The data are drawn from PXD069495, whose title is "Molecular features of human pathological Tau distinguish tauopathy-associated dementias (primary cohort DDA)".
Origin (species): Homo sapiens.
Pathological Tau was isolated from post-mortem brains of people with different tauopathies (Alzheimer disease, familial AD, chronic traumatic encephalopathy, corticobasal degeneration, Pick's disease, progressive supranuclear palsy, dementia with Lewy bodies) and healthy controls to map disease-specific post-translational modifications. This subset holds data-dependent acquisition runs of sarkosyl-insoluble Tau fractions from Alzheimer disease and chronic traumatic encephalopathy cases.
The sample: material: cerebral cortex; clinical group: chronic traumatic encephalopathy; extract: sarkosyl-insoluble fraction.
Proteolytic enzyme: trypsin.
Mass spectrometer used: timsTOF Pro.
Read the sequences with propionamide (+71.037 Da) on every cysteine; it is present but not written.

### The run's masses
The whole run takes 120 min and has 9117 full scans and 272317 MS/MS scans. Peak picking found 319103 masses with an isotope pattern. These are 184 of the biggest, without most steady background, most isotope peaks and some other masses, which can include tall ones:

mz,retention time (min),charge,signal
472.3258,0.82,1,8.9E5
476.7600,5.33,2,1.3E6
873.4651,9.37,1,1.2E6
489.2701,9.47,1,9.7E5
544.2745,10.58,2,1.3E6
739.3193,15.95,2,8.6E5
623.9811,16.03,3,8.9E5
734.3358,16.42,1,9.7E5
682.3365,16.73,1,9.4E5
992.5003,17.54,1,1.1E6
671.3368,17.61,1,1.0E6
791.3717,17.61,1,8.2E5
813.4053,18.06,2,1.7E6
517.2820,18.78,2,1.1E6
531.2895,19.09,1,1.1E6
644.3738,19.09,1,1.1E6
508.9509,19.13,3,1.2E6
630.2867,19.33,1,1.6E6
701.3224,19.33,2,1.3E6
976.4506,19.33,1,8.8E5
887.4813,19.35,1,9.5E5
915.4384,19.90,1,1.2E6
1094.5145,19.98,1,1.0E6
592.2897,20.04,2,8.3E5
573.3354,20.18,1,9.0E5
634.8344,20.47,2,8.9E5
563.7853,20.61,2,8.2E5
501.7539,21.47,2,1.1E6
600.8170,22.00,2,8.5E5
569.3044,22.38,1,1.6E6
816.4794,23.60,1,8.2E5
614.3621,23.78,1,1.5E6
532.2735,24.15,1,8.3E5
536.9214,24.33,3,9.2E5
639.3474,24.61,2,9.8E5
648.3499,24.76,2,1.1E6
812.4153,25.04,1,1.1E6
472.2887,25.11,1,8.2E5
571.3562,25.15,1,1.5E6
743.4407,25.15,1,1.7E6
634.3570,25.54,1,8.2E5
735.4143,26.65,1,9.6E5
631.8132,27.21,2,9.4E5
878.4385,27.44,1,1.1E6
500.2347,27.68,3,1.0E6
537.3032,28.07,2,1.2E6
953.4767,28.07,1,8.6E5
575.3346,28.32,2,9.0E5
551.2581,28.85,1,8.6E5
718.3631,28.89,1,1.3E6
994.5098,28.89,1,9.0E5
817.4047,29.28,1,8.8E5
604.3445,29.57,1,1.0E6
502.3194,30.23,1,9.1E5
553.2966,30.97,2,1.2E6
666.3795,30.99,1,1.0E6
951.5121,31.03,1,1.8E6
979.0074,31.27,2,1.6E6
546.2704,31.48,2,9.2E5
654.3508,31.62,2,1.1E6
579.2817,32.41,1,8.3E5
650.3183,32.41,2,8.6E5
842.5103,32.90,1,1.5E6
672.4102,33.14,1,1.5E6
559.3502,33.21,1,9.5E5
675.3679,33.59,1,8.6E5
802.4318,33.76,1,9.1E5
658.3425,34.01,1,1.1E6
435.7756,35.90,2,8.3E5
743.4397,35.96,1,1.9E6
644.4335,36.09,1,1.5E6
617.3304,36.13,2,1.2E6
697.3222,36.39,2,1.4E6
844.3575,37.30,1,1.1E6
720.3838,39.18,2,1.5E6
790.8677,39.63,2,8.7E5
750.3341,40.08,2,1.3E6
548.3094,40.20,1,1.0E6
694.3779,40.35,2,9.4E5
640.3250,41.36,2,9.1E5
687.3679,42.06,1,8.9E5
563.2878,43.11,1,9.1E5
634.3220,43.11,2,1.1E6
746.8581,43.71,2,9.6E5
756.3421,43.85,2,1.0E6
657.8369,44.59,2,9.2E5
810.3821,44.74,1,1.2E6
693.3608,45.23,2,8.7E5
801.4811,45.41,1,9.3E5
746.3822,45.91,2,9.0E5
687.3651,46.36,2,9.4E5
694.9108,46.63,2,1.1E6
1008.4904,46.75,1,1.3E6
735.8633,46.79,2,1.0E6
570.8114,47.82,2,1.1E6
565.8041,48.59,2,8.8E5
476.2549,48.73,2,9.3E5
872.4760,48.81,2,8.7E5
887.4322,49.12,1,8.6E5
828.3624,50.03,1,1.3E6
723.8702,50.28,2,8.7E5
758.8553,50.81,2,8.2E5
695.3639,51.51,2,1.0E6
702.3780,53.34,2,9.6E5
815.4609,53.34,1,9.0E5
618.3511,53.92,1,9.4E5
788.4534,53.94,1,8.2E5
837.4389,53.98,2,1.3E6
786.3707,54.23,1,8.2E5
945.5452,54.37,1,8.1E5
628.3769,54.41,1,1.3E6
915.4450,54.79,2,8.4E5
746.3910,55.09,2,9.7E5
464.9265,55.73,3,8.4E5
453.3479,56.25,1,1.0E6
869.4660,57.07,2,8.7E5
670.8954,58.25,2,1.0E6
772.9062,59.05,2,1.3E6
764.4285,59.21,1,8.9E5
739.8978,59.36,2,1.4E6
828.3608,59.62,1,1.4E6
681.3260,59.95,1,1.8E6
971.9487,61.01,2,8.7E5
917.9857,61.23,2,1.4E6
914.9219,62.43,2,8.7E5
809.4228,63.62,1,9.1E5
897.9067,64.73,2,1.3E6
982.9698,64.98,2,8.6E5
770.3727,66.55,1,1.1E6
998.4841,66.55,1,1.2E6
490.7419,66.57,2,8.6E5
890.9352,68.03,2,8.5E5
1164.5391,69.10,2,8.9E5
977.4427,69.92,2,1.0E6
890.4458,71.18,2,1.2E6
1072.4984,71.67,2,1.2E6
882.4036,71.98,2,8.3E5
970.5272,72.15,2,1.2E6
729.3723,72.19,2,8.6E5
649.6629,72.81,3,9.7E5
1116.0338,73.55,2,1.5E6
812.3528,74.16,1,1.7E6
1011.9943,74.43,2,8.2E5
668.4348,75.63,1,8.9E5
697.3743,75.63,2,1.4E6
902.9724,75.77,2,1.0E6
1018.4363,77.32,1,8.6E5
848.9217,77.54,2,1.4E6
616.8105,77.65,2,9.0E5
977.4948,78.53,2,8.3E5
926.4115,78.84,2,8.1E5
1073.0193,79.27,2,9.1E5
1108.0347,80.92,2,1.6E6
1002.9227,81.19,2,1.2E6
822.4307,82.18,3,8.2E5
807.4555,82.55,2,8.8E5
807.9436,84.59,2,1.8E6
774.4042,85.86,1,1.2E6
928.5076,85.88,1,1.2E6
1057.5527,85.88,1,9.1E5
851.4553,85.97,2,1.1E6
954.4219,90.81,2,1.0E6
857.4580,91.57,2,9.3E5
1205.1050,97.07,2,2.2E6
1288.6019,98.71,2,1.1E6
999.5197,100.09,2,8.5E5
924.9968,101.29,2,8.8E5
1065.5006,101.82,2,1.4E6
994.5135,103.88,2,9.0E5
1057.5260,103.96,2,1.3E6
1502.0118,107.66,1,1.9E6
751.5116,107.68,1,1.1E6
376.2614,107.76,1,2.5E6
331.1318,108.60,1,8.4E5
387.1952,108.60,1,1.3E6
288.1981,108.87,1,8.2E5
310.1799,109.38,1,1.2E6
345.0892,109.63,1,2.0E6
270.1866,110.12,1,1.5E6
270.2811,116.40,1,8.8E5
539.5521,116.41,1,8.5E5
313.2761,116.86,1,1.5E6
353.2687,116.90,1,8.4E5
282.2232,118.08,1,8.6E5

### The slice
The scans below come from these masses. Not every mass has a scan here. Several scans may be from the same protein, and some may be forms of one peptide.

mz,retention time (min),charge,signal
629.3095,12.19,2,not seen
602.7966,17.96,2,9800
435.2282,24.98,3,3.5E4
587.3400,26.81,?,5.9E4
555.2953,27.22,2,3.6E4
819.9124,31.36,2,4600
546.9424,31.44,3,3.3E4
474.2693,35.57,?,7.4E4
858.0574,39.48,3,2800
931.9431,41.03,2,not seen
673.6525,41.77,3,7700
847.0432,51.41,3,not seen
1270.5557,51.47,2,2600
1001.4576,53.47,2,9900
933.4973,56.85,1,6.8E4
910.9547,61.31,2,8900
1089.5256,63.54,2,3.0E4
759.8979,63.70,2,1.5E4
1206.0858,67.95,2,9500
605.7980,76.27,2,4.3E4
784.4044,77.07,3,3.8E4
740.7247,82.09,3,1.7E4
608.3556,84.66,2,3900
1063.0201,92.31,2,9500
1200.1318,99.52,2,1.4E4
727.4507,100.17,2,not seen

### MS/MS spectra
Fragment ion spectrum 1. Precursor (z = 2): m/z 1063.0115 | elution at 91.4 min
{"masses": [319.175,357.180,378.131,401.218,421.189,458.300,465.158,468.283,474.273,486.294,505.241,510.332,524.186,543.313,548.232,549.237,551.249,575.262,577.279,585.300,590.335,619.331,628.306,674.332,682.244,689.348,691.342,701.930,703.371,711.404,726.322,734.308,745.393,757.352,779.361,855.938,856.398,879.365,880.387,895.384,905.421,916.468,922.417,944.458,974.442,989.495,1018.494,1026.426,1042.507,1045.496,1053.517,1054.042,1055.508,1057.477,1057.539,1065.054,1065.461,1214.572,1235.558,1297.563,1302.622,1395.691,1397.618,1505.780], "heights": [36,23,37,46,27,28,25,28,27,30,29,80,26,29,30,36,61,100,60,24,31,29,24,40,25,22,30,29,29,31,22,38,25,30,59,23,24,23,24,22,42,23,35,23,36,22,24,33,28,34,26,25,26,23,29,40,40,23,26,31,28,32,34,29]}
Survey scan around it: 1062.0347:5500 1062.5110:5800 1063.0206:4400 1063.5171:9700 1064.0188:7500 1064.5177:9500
Putative peptide: TTLVAGSVVM(+15.99)AFEEVCPER [90%]
Peak assignments:
m/z 401.218: y3
m/z 458.300: a5
m/z 468.283: b5-H2O
m/z 486.294: b5
m/z 543.313: b6
m/z 575.262: y4
m/z 674.332: y5
m/z 711.404: b8-H2O
m/z 905.421: y16^2
m/z 1297.563: y10

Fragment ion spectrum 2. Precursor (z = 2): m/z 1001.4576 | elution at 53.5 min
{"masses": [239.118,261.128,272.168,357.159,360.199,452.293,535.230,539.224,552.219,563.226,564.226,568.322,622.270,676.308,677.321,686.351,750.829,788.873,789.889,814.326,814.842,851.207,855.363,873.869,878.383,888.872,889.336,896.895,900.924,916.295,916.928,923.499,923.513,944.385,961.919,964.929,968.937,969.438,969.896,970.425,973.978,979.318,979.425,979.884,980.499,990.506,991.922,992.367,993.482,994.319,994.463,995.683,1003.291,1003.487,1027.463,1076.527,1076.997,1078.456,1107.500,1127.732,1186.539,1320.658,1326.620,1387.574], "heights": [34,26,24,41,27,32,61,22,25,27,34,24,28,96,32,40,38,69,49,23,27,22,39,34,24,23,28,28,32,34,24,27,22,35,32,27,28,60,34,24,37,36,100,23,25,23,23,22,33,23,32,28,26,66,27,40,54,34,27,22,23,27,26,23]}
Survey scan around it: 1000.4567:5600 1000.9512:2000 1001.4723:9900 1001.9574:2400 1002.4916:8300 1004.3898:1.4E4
Putative peptide: (-17.03)-QGQEHIGSSCSFAEQALR [60%]
Peak assignments:
m/z 535.230: a5
m/z 563.226: b5
m/z 676.308: b6
m/z 788.873: y14^2
m/z 1326.620: y12

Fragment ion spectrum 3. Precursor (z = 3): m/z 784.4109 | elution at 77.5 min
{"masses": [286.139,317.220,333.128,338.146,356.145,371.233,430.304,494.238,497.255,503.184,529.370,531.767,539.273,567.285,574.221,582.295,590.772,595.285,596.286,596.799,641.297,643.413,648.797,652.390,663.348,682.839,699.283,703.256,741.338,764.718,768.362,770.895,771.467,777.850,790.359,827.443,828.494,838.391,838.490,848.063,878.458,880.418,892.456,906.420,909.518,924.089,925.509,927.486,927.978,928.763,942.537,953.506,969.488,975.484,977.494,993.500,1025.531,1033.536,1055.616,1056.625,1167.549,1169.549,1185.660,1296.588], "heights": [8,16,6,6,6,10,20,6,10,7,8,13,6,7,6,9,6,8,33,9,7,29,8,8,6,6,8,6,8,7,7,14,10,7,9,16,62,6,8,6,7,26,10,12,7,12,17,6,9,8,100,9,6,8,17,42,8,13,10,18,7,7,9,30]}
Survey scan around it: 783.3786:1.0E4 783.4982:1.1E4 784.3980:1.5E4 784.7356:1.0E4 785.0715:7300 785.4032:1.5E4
Putative peptide: N(+0.98)GLLTEHNICEINGQNVIGLK [95%]
Peak assignments:
m/z 286.139: b3
m/z 317.220: y3
m/z 430.304: y4
m/z 494.238: internal EHNI
m/z 497.255: b9^2
m/z 529.370: y5
m/z 643.413: y6
m/z 648.797: b11^2
m/z 771.467: y7
m/z 828.494: y8
m/z 880.418: b8
m/z 925.509: y9-NH3
m/z 942.537: y9
m/z 975.484: b9-H2O
m/z 993.500: b9
m/z 1033.536: y18^2
m/z 1055.616: y10
m/z 1167.549: b10
m/z 1296.588: b11

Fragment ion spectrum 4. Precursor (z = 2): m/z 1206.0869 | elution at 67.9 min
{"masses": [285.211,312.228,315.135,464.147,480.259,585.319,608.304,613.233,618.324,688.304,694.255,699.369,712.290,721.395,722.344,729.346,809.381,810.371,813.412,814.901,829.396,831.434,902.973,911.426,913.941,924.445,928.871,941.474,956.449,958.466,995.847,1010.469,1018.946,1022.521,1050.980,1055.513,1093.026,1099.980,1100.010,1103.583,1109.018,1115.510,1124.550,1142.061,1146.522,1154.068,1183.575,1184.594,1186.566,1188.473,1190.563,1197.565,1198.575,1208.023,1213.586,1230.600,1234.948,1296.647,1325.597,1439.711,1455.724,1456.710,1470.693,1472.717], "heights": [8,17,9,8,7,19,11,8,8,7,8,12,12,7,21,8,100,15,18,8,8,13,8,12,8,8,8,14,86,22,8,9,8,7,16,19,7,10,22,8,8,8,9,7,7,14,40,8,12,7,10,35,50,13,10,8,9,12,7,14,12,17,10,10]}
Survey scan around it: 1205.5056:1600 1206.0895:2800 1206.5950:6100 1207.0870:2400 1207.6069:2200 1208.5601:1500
Putative peptide: IVVADSNNQCIQVFSNEGQFK [99%]
Peak assignments:
m/z 312.228: b3
m/z 585.319: b6
m/z 608.304: y5
m/z 699.369: b7
m/z 722.344: y6
m/z 809.381: y7
m/z 813.412: b8
m/z 913.941: y15^2
m/z 924.445: b9-NH3
m/z 941.474: b9
m/z 956.449: y8
m/z 1055.513: y9
m/z 1100.010: y19^2
m/z 1115.510: b10
m/z 1183.575: y10
m/z 1197.565: precursor-NH3^2
m/z 1296.647: y11
m/z 1455.724: b13
m/z 1470.693: y12

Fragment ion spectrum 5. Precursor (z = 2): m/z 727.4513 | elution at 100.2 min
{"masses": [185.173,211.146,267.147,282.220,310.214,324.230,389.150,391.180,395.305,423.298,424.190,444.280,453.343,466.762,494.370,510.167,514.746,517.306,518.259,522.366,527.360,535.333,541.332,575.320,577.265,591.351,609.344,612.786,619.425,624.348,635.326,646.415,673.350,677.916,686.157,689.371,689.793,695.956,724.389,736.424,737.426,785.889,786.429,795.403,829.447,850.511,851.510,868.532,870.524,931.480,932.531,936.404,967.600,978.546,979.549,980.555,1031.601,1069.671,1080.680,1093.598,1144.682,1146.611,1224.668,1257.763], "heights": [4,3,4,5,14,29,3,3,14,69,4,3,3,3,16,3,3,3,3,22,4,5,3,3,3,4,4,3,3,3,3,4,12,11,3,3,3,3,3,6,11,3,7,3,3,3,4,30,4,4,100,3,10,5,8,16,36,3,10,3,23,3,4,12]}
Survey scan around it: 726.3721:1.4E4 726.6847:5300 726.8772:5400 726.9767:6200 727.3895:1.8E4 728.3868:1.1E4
Putative peptide: VPIIVPIMM(+15.99)LAIK [90%] / VPIIVPIM(+15.99)MLAIK [5%]
Peak assignments, taking the likeliest candidate:
m/z 211.146: internal PI
m/z 282.220: a3
m/z 310.214: b3
m/z 324.230: internal PII
m/z 395.305: a4
m/z 423.298: b4
m/z 466.762: y8^2
m/z 494.370: a5
m/z 522.366: b5
m/z 591.351: y5
m/z 619.425: b6
m/z 677.916: y12^2
m/z 868.532: y8-CH4SO
m/z 932.531: y8
m/z 967.600: y9-CH4SO
m/z 1031.601: y9
m/z 1080.680: y10-CH4SO
m/z 1144.682: y10
m/z 1257.763: y11

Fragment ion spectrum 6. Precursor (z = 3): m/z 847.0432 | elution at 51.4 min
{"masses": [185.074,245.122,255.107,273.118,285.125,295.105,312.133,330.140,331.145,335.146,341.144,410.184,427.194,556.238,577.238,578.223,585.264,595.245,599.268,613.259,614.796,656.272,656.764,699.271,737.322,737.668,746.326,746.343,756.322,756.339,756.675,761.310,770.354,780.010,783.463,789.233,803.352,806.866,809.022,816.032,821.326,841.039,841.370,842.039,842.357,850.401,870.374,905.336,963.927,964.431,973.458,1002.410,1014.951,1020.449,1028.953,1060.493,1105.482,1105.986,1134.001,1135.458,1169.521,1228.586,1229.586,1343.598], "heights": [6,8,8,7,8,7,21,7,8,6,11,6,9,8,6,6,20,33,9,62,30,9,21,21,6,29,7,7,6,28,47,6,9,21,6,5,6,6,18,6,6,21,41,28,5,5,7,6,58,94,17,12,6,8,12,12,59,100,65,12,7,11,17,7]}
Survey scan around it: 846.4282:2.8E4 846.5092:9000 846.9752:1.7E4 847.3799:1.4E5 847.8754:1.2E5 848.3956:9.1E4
Putative peptide: GGSAGPGEPEYGHDPASGGIFSSDYK [90%]
Peak assignments:
m/z 245.122: a4
m/z 255.107: b4-H2O
m/z 273.118: b4
m/z 312.133: b5-H2O
m/z 330.140: b5
m/z 341.144: internal GPGE
m/z 427.194: b6
m/z 585.264: a8
m/z 595.245: b8-H2O
m/z 599.268: y5
m/z 613.259: b8
m/z 614.796: y12^2
m/z 656.272: b14^2
m/z 699.271: internal PEYGHD
m/z 746.343: y6
m/z 780.010: y23^3
m/z 809.022: y24^3
m/z 821.326: b10-H2O
m/z 841.039: precursor-H2O^3
m/z 841.370: precursor-NH3^3
m/z 842.357: y16-NH3^2
m/z 963.927: y18^2
m/z 964.431: y18^2+i
m/z 973.458: y9
m/z 1002.410: b11
m/z 1060.493: y10
m/z 1105.482: y21^2
m/z 1105.986: y21^2+i
m/z 1134.001: y22^2
m/z 1169.521: y23^2
m/z 1228.586: y12
m/z 1343.598: y13

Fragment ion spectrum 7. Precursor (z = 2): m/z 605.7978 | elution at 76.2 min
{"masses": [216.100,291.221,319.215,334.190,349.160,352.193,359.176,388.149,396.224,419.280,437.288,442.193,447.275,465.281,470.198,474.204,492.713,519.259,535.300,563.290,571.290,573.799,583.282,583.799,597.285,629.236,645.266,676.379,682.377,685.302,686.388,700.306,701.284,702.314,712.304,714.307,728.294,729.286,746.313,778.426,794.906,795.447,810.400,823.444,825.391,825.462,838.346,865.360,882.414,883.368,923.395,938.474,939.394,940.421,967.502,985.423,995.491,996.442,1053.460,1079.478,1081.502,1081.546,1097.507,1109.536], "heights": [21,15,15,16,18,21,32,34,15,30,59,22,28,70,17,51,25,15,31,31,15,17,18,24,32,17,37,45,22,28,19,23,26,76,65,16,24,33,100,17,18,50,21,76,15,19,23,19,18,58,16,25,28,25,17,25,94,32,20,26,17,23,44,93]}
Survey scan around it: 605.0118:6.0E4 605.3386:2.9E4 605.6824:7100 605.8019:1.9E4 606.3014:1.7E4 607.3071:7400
Putative peptide: QSDGFICTIR [90%]
Peak assignments:
m/z 216.100: b2
m/z 388.149: b4
m/z 563.290: y4
m/z 597.285: precursor-NH3^2
m/z 676.379: y5
m/z 823.444: y6
m/z 923.395: b8
m/z 995.491: y8

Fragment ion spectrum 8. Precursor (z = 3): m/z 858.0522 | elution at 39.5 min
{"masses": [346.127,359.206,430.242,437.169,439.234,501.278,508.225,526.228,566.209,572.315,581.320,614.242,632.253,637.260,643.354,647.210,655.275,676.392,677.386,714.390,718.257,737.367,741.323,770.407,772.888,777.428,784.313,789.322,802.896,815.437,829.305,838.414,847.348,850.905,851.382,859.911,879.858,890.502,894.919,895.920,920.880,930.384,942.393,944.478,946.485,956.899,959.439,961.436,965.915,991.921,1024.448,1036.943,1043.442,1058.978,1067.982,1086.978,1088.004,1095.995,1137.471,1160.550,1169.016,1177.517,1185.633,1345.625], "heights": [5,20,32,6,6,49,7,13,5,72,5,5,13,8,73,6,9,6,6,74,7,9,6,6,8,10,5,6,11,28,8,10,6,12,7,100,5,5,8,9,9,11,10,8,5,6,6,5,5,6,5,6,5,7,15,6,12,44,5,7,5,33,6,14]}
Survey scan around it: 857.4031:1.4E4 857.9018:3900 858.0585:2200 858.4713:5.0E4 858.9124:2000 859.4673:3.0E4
Putative peptide: AFYGSEEDEAKGAGSEETAAAAAPSR [99%]
Peak assignments:
m/z 346.127: internal SEE
m/z 359.206: y3
m/z 430.242: y4
m/z 437.169: internal YGSE
m/z 501.278: y5
m/z 508.225: b5-H2O
m/z 526.228: b5
m/z 572.315: y6
m/z 637.260: b6-H2O
m/z 643.354: y7
m/z 655.275: b6
m/z 714.390: y8
m/z 737.367: y16^2
m/z 741.323: b15-H2O^2
m/z 772.888: y17^2
m/z 784.313: b7
m/z 815.437: y9
m/z 894.919: y19^2
m/z 920.880: b18-H2O^2
m/z 944.478: y10
m/z 956.899: b19-NH3^2
m/z 959.439: y20^2
m/z 991.921: b20-H2O^2
m/z 1058.978: y22-NH3^2
m/z 1086.978: y23-H2O^2
m/z 1095.995: y23^2
m/z 1160.550: y12
m/z 1169.016: y24-NH3^2
m/z 1177.517: y24^2
m/z 1345.625: y15

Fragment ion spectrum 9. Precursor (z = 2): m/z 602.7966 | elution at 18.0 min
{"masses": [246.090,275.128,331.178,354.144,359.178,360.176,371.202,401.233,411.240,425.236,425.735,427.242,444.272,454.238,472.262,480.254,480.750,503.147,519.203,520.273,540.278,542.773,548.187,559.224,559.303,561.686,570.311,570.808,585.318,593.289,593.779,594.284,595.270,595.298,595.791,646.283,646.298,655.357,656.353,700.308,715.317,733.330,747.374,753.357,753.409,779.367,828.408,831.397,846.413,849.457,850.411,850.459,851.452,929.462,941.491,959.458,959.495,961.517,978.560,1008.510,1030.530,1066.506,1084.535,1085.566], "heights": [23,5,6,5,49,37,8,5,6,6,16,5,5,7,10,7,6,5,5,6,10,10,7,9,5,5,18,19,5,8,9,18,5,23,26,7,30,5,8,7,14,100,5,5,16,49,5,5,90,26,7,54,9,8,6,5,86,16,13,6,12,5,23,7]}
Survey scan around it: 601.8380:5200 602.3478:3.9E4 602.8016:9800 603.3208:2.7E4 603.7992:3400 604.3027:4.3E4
Putative peptide: CALLSCTSHK [99%]
Peak assignments:
m/z 246.090: b2
m/z 331.178: a3
m/z 359.178: b3
m/z 371.202: y3
m/z 454.238: y4-H2O
m/z 472.262: b4
m/z 480.254: y8^2
m/z 593.779: precursor-H2O^2
m/z 594.284: precursor-NH3^2
m/z 646.298: y5
m/z 715.317: b6-H2O
m/z 733.330: b6
m/z 828.408: y7-H2O
m/z 846.413: y7
m/z 941.491: y8-H2O
m/z 959.495: y8
m/z 1030.530: y9

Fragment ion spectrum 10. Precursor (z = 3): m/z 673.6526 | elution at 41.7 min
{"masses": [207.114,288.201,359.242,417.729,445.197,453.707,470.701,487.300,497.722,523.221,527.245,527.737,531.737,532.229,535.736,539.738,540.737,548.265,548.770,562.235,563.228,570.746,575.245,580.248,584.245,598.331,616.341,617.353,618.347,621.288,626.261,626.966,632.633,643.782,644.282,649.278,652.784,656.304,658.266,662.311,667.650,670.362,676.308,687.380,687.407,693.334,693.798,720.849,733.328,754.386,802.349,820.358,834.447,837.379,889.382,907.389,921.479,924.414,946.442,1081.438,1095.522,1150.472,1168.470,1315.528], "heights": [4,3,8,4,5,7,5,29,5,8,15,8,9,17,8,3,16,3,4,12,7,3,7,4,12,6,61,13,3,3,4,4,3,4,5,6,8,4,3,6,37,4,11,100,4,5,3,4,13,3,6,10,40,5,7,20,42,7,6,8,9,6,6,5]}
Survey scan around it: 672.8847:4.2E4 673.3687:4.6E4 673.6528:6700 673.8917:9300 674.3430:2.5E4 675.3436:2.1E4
Putative peptide: QGQEHIGSSCSFAEQALR [99%]
Peak assignments:
m/z 288.201: y2
m/z 359.242: y3
m/z 417.729: y7^2
m/z 453.707: b9-H2O^2
m/z 487.300: y4
m/z 540.737: b10-H2O^2
m/z 548.265: y9^2
m/z 548.770: y9^2+i
m/z 562.235: b5-H2O
m/z 563.228: b5-NH3
m/z 580.248: b5
m/z 584.245: b11-H2O^2
m/z 598.331: y5-H2O
m/z 616.341: y5
m/z 658.266: b12-NH3^2
m/z 667.650: precursor-H2O^3
m/z 670.362: y6-NH3
m/z 676.308: b6-NH3
m/z 687.380: y6
m/z 693.334: b6
m/z 693.798: b13-NH3^2
m/z 733.328: b7-NH3
m/z 820.358: b8-NH3
m/z 834.447: y7
m/z 837.379: b8
m/z 907.389: b9-NH3
m/z 921.479: y8
m/z 924.414: b9
m/z 1081.438: b10-NH3
m/z 1095.522: y9
m/z 1168.470: b11-NH3
m/z 1315.528: b12-NH3

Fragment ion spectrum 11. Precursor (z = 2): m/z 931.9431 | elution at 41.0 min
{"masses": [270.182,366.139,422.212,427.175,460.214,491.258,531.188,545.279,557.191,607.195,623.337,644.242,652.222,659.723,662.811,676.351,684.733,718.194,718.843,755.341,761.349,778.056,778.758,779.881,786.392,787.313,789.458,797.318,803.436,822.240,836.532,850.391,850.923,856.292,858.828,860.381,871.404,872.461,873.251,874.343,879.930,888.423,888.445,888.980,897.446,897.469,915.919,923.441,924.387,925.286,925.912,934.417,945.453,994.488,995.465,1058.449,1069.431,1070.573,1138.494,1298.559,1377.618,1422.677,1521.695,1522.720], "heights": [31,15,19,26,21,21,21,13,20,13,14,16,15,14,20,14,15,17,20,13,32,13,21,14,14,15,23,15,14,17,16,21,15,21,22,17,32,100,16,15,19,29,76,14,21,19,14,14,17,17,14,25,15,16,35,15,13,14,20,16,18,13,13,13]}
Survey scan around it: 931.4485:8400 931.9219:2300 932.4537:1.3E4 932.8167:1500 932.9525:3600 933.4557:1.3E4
Putative peptide: NLNPNDSIVVNSCQM(+15.99)K [90%]
Peak assignments:
m/z 422.212: y3
m/z 755.341: b7
m/z 761.349: y13^2
m/z 797.318: y6
m/z 850.391: b8-H2O
m/z 923.441: precursor-NH3^2
m/z 995.465: y8
m/z 1521.695: y13

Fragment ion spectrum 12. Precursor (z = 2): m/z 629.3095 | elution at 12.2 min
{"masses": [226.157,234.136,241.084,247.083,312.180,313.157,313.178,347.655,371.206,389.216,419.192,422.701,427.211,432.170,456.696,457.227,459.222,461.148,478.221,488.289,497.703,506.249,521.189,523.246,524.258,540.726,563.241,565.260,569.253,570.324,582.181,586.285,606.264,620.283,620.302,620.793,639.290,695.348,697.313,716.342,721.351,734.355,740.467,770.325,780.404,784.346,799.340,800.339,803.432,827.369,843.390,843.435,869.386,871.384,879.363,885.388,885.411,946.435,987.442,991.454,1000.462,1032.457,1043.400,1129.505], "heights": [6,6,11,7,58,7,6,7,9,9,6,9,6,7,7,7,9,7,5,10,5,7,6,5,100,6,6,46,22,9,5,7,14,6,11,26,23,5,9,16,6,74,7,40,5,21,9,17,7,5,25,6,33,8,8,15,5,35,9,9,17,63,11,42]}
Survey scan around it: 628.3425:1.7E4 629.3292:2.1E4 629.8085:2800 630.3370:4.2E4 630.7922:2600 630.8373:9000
Putative peptide: KPYVMDPDHR [99%]
Peak assignments:
m/z 226.157: b2
m/z 312.180: y2
m/z 371.206: b3-H2O
m/z 389.216: b3
m/z 427.211: y3
m/z 488.289: b4
m/z 506.249: y4-H2O
m/z 524.258: y4
m/z 565.260: y9^2
m/z 606.264: internal PYVMD
m/z 620.302: precursor-H2O^2
m/z 620.793: precursor-NH3^2
m/z 639.290: y5
m/z 716.342: b6-H2O
m/z 734.355: b6
m/z 770.325: y6
m/z 869.386: y7
m/z 946.435: b8
m/z 1032.457: y8
m/z 1129.505: y9

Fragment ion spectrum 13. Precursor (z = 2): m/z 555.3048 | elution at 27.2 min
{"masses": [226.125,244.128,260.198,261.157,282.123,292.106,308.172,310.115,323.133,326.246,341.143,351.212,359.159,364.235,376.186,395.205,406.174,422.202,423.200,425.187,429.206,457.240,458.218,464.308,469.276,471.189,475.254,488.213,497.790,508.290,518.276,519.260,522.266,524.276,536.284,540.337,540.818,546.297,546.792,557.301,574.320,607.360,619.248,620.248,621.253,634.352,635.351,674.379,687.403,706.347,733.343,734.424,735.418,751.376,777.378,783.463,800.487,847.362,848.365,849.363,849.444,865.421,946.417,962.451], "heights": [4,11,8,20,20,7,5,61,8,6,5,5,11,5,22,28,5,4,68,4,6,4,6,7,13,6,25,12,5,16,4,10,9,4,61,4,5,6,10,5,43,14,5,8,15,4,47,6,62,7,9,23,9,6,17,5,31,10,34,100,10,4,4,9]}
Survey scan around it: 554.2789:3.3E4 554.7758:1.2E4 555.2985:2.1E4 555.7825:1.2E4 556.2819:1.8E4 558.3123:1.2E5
Putative peptide: N(+0.98)GHIIVVDNK [99%]
Peak assignments:
m/z 244.128: y2-NH3
m/z 261.157: y2
m/z 282.123: a3
m/z 292.106: b3-H2O
m/z 308.172: internal GHI
m/z 310.115: b3
m/z 326.246: internal IIV
m/z 359.159: y3-NH3
m/z 364.235: internal HII
m/z 376.186: y3
m/z 395.205: a4
m/z 406.174: b4-NH3
m/z 423.200: b4
m/z 457.240: y4-H2O
m/z 458.218: y4-NH3
m/z 469.276: y8^2
m/z 475.254: y4
m/z 497.790: y9^2
m/z 508.290: a5
m/z 518.276: b5-H2O
m/z 519.260: b5-NH3
m/z 536.284: b5
m/z 546.297: precursor-H2O^2
m/z 546.792: precursor-NH3^2
m/z 557.301: y5-NH3
m/z 574.320: y5
m/z 607.360: a6
m/z 635.351: b6
m/z 687.403: y6
m/z 734.424: b7
m/z 783.463: y7-NH3
m/z 800.487: y7
m/z 849.444: b8

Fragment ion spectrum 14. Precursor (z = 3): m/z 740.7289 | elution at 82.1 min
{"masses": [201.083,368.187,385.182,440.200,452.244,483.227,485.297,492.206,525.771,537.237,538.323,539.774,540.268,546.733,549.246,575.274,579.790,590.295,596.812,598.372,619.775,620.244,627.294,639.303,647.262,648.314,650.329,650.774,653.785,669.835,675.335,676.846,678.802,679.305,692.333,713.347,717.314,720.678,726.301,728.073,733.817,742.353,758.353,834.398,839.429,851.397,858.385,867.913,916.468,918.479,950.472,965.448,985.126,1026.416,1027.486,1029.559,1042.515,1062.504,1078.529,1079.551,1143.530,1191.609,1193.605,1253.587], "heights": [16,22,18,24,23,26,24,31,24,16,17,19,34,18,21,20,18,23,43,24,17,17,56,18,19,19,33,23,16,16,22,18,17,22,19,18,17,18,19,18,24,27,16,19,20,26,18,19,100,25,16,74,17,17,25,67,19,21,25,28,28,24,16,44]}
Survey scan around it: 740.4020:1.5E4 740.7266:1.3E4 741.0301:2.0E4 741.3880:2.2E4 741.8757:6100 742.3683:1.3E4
Putative peptide: no peptide assigned

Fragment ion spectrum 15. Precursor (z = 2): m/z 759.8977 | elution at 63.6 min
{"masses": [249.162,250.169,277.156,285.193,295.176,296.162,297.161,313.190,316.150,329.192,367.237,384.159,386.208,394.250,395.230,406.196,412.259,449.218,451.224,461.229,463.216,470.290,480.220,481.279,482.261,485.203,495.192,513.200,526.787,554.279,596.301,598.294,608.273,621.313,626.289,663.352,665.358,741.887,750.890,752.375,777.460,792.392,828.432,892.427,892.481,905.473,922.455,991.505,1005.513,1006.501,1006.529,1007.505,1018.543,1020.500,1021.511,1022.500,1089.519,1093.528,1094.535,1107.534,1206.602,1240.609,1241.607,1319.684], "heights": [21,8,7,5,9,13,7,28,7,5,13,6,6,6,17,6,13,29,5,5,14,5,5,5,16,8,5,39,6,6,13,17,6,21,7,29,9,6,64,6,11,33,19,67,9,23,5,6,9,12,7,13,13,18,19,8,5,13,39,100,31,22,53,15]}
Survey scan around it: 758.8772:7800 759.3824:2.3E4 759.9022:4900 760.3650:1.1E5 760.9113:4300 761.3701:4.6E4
Putative peptide: QALVSDLETICGAK [99%]
Peak assignments:
m/z 285.193: a3
m/z 295.176: b3-H2O
m/z 296.162: b3-NH3
m/z 313.190: b3
m/z 316.150: internal SDL
m/z 394.250: b4-H2O
m/z 395.230: b4-NH3
m/z 412.259: b4
m/z 449.218: y4
m/z 481.279: b5-H2O
m/z 482.261: b5-NH3
m/z 554.279: y10^2
m/z 596.301: b6-H2O
m/z 663.352: y6
m/z 750.890: precursor-H2O^2
m/z 792.392: y7
m/z 905.473: y8
m/z 1020.500: y9
m/z 1021.511: y9+i
m/z 1089.519: y10-H2O
m/z 1107.534: y10
m/z 1206.602: y11
m/z 1319.684: y12

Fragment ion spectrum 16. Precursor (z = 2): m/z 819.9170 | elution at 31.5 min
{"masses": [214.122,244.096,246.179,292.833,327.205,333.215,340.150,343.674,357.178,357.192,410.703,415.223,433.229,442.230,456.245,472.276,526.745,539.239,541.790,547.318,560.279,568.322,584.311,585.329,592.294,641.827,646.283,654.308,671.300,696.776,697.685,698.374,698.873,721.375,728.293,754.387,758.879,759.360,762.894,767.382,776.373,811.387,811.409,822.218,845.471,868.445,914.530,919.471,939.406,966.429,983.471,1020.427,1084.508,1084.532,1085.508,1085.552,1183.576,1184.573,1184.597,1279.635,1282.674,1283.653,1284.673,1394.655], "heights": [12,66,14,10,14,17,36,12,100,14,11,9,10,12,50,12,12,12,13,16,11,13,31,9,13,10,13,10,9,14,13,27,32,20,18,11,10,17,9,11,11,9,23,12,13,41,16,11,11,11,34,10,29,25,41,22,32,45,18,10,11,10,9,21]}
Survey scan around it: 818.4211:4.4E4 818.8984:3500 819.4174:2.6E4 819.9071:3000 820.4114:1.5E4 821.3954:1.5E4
Putative peptide: NEIVVTDFHNHSVK [99%]
Peak assignments:
m/z 244.096: b2
m/z 246.179: y2
m/z 333.215: y3
m/z 340.150: b3-NH3
m/z 357.178: b3
m/z 456.245: b4
m/z 584.311: y5
m/z 592.294: y10^2
m/z 641.827: y11^2
m/z 698.374: y12^2
m/z 698.873: y12^2+i
m/z 721.375: y6
m/z 754.387: y13-NH3^2
m/z 762.894: y13^2
m/z 811.409: precursor-NH3^2
m/z 868.445: y7
m/z 966.429: y8-NH3
m/z 983.471: y8
m/z 1084.508: y9
m/z 1183.576: y10
m/z 1184.573: y10+i
m/z 1282.674: y11

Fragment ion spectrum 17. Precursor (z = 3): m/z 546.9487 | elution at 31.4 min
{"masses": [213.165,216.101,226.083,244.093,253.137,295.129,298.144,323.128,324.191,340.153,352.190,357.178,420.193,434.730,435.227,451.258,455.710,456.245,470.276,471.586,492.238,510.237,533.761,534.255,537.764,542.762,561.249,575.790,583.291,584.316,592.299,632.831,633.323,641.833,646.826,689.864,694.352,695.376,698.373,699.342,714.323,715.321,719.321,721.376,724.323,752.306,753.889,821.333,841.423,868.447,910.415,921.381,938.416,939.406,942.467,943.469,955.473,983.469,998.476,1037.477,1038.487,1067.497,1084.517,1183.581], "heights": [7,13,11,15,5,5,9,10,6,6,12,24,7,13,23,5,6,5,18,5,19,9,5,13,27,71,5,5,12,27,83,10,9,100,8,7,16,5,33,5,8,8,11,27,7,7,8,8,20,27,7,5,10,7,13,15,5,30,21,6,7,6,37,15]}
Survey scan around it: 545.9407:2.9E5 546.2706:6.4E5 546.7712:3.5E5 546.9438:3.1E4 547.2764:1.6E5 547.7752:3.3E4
Same neutral mass as scan 16, at another charge and at about the same time. Shared peaks include that scan's y6, y7, y8, y9, y10, y10^2, y11^2 and y12^2.
Putative peptide: NEIVVTDFHNHSVK [99%]
Peak assignments:
m/z 216.101: a2
m/z 226.083: b2-H2O
m/z 244.093: b2
m/z 340.153: b3-NH3
m/z 352.190: y6-H2O^2
m/z 357.178: b3
m/z 434.730: y7^2
m/z 456.245: b4
m/z 470.276: y4
m/z 492.238: y8^2
m/z 533.761: y9-H2O^2
m/z 534.255: y9-NH3^2
m/z 542.762: y9^2
m/z 583.291: y10-H2O^2
m/z 584.316: y5
m/z 592.299: y10^2
m/z 632.831: y11-H2O^2
m/z 633.323: y11-NH3^2
m/z 641.833: y11^2
m/z 689.864: y12-NH3^2
m/z 698.373: y12^2
m/z 721.376: y6
m/z 753.889: y13-H2O^2
m/z 868.447: y7
m/z 983.469: y8
m/z 1038.487: b9-NH3
m/z 1067.497: y9-NH3
m/z 1084.517: y9
m/z 1183.581: y10

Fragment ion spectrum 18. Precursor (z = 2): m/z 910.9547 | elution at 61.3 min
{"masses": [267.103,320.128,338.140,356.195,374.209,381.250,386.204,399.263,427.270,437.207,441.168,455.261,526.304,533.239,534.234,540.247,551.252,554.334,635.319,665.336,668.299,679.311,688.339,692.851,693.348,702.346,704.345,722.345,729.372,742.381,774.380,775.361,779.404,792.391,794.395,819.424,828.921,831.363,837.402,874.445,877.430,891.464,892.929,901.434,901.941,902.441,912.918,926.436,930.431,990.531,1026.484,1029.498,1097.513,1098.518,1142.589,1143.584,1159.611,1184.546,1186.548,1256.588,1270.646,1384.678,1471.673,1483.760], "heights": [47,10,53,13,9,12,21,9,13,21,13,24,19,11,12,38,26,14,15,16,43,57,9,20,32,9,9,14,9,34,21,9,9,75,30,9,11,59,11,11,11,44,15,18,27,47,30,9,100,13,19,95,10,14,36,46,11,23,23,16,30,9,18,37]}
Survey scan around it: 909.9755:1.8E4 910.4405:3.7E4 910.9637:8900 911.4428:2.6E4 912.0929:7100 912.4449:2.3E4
Putative peptide: SHSEVQYVVLQNVATM(+15.99) [99%]
Peak assignments:
m/z 267.103: y2
m/z 320.128: y3-H2O
m/z 338.140: y3
m/z 356.195: internal LQN
m/z 386.204: internal NVAT
m/z 437.207: y4
m/z 441.168: b4
m/z 455.261: internal VLQN
m/z 533.239: y5-H2O
m/z 540.247: b5
m/z 551.252: y5
m/z 668.299: b6
m/z 679.311: y6
m/z 692.851: b12^2
m/z 693.348: b12^2+i
m/z 742.381: b13^2
m/z 774.380: y7-H2O
m/z 775.361: y7-NH3
m/z 792.391: y7
m/z 819.424: b15-H2O^2
m/z 831.363: b7
m/z 874.445: y8-NH3
m/z 891.464: y8
m/z 901.941: precursor-H2O^2
m/z 902.441: precursor-NH3^2
m/z 930.431: b8
m/z 990.531: y9
m/z 1029.498: b9
m/z 1142.589: b10
m/z 1143.584: b10+i
m/z 1270.646: b11
m/z 1384.678: b12
m/z 1483.760: b13

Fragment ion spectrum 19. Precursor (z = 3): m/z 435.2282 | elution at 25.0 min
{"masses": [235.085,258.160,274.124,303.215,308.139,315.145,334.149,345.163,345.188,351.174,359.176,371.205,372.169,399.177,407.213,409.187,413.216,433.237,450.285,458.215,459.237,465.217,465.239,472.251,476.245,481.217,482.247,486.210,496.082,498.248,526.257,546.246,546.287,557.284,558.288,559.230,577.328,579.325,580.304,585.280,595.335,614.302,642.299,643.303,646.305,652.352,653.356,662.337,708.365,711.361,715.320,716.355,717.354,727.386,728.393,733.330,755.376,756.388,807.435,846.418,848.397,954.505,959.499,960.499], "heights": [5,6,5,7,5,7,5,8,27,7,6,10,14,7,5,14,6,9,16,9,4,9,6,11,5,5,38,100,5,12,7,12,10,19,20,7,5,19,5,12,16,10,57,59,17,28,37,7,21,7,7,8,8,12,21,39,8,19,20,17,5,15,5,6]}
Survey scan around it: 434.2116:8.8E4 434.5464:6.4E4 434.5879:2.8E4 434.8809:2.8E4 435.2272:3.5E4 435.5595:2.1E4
Relative to scan 9, this peptide measures about 99.08 Da heavier. The peaks in common include scan 9's y3, y5, y7 and y8.
Putative peptide: VCALLSCTSHK [90%]
Peak assignments:
m/z 274.124: b2
m/z 315.145: y5-NH3^2
m/z 345.163: b3
m/z 371.205: y3
m/z 472.251: y4
m/z 646.305: y5
m/z 715.320: y6-H2O
m/z 733.330: y6
m/z 846.418: y7
m/z 959.499: y8
m/z 960.499: y8+i

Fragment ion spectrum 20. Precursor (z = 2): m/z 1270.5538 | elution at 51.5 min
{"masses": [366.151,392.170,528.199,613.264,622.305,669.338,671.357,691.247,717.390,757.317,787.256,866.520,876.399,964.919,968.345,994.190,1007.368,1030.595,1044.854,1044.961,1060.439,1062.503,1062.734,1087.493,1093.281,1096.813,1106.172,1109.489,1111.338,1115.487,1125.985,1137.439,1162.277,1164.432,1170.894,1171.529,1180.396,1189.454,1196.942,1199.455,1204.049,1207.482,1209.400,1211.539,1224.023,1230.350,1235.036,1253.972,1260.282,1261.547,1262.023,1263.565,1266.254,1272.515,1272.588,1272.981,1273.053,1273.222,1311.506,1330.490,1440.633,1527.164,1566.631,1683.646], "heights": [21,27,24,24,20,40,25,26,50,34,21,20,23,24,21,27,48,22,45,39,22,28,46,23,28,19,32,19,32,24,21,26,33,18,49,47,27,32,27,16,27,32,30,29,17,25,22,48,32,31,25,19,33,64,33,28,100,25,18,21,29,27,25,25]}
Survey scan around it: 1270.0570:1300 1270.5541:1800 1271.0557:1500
Putative peptide: no peptide assigned

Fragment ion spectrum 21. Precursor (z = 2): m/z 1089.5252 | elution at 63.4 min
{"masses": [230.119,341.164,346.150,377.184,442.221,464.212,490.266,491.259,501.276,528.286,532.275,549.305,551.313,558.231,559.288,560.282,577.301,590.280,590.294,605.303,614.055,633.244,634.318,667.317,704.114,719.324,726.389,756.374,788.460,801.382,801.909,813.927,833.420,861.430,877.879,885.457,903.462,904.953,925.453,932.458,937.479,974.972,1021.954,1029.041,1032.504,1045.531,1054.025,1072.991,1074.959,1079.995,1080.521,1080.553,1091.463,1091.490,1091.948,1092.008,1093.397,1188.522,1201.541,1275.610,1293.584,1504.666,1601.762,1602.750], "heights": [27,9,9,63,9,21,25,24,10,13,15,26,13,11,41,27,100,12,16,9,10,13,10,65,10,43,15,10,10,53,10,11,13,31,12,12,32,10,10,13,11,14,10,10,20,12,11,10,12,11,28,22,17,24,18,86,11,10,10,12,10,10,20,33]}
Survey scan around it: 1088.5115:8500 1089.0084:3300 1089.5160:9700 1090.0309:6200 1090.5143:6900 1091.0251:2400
Putative peptide: TQFLSPTQNESLLEENAEK [90%]
Peak assignments:
m/z 377.184: b3
m/z 490.266: b4
m/z 549.305: a5
m/z 559.288: b5-H2O
m/z 560.282: b5-NH3
m/z 577.301: b5
m/z 590.280: y5
m/z 719.324: y6
m/z 801.382: y14^2
m/z 885.457: b8-H2O
m/z 903.462: b8
m/z 974.972: y17^2
m/z 1080.521: precursor-H2O^2
m/z 1275.610: y11
m/z 1601.762: y14

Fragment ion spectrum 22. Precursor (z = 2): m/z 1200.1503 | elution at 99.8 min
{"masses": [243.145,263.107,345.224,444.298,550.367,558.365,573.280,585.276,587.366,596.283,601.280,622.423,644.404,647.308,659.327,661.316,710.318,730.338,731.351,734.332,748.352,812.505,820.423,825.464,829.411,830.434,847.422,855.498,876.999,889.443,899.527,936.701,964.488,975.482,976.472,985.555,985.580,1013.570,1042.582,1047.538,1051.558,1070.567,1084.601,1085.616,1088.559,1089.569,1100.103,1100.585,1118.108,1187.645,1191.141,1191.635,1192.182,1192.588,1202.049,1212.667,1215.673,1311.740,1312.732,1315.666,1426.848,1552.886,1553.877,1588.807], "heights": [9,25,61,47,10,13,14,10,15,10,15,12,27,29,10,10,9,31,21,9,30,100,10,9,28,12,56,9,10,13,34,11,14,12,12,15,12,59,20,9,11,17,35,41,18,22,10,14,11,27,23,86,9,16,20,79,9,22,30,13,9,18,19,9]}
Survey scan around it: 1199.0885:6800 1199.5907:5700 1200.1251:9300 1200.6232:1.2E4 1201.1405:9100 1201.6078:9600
Putative peptide: SIDN(+0.98)GIFVQLVQANSPASLVGLR [90%]
Peak assignments:
m/z 345.224: y3
m/z 444.298: y4
m/z 601.280: b6
m/z 644.404: y6
m/z 730.338: b7-H2O
m/z 748.352: b7
m/z 812.505: y8
m/z 829.411: b8-H2O
m/z 847.422: b8
m/z 899.527: y9
m/z 975.482: b9
m/z 1013.570: y10
m/z 1042.582: y20^2
m/z 1070.567: b10-H2O
m/z 1084.601: y11
m/z 1088.559: b10
m/z 1089.569: b10+i
m/z 1100.103: y21^2
m/z 1187.645: b11
m/z 1191.141: precursor-H2O^2
m/z 1191.635: precursor-NH3^2
m/z 1212.667: y12
m/z 1311.740: y13
m/z 1312.732: y13+i
m/z 1315.666: b12
m/z 1552.886: y15
m/z 1553.877: y15+i

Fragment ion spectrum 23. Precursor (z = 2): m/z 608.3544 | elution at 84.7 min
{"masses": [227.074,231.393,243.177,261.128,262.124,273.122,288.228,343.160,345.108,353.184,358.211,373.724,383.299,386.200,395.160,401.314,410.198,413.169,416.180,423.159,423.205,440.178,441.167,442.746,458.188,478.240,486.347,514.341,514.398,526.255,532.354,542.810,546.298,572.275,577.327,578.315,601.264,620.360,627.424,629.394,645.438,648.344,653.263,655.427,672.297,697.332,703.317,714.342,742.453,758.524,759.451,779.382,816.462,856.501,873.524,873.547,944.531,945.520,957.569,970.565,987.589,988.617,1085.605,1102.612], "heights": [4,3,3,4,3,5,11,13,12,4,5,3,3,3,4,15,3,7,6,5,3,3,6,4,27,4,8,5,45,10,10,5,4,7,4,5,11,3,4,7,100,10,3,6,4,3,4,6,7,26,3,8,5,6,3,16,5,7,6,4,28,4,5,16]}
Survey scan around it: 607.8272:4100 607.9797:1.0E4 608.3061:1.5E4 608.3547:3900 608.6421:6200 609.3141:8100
Putative peptide: VENEVIKSLGK [55%]
Peak assignments:
m/z 343.160: b3
m/z 514.341: y5-H2O
m/z 532.354: y5
m/z 627.424: y6-H2O
m/z 645.438: y6
m/z 856.501: y8-NH3
m/z 873.547: y8
m/z 970.565: y9-NH3
m/z 987.589: y9

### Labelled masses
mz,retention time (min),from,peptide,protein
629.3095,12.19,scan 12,KPYVMDPDHR,AP3B2
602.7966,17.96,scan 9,CALLSCTSHK,AKR1B1
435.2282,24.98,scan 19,VCALLSCTSHK,AKR1B1
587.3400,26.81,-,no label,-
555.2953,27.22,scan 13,N(+0.98)GHIIVVDNK,TRIM3 (or a close relative)
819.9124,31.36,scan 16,NEIVVTDFHNHSVK,TRIM3
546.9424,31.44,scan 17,NEIVVTDFHNHSVK,TRIM3
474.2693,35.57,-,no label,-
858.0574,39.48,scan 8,AFYGSEEDEAKGAGSEETAAAAAPSR,AP3B2
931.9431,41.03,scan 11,NLNPNDSIVVNSCQM(+15.99)K,GTF3C1
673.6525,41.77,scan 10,QGQEHIGSSCSFAEQALR,TRIM3
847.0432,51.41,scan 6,GGSAGPGEPEYGHDPASGGIFSSDYK,AP3B2
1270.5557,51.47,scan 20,no label,-
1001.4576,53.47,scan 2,(-17.03)-QGQEHIGSSCSFAEQALR (uncertain),"TRIM3, if the peptide is right"
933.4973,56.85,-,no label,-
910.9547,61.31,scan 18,SHSEVQYVVLQNVATM(+15.99),AP3B2
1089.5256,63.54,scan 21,TQFLSPTQNESLLEENAEK,AP3B2
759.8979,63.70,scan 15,QALVSDLETICGAK,TRIM3
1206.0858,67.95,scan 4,IVVADSNNQCIQVFSNEGQFK,TRIM3
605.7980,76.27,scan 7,QSDGFICTIR,TENM3
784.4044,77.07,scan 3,N(+0.98)GLLTEHNICEINGQNVIGLK,SDCBP
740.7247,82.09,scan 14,no label,-
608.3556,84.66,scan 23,VENEVIKSLGK (uncertain),"GTF3C1, if the peptide is right"
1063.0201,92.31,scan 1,TTLVAGSVVM(+15.99)AFEEVCPER,AP3B2
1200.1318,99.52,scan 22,SIDN(+0.98)GIFVQLVQANSPASLVGLR,SDCBP
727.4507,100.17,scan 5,VPIIVPIMM(+15.99)LAIK (site uncertain),AP3B2 (or a close relative)

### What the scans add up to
- Scans 1, 5, 6, 8, 12, 18 and 21: 7 peptides of AP-3 complex subunit beta-2 (AP3B2, Q13367). These scans cover residues 12-37, 139-151, 195-213, 249-303 and 350-365 of its 1082 residues. 1 of the peptides could also come from a close relative.
- Scans 3 and 22: 2 peptides of Syntenin-1 (SDCBP, O00560). These scans cover residues 131-153 and 230-250 of its 298 residues.
- Scans 4, 10, 13, 15, 16 and 17: 5 peptides of Tripartite motif-containing protein 3 (TRIM3, O75382). These scans cover residues 217-230, 243-260, 500-520, 586-595 and 634-647 of its 744 residues. 1 of the peptides could also come from a close relative. Scan 2 may belong here too.
- Scans 9 and 19: 2 peptides of Aldo-keto reductase family 1 member B1 (AKR1B1, P15121). These scans cover residues 298-308 of its 316 residues.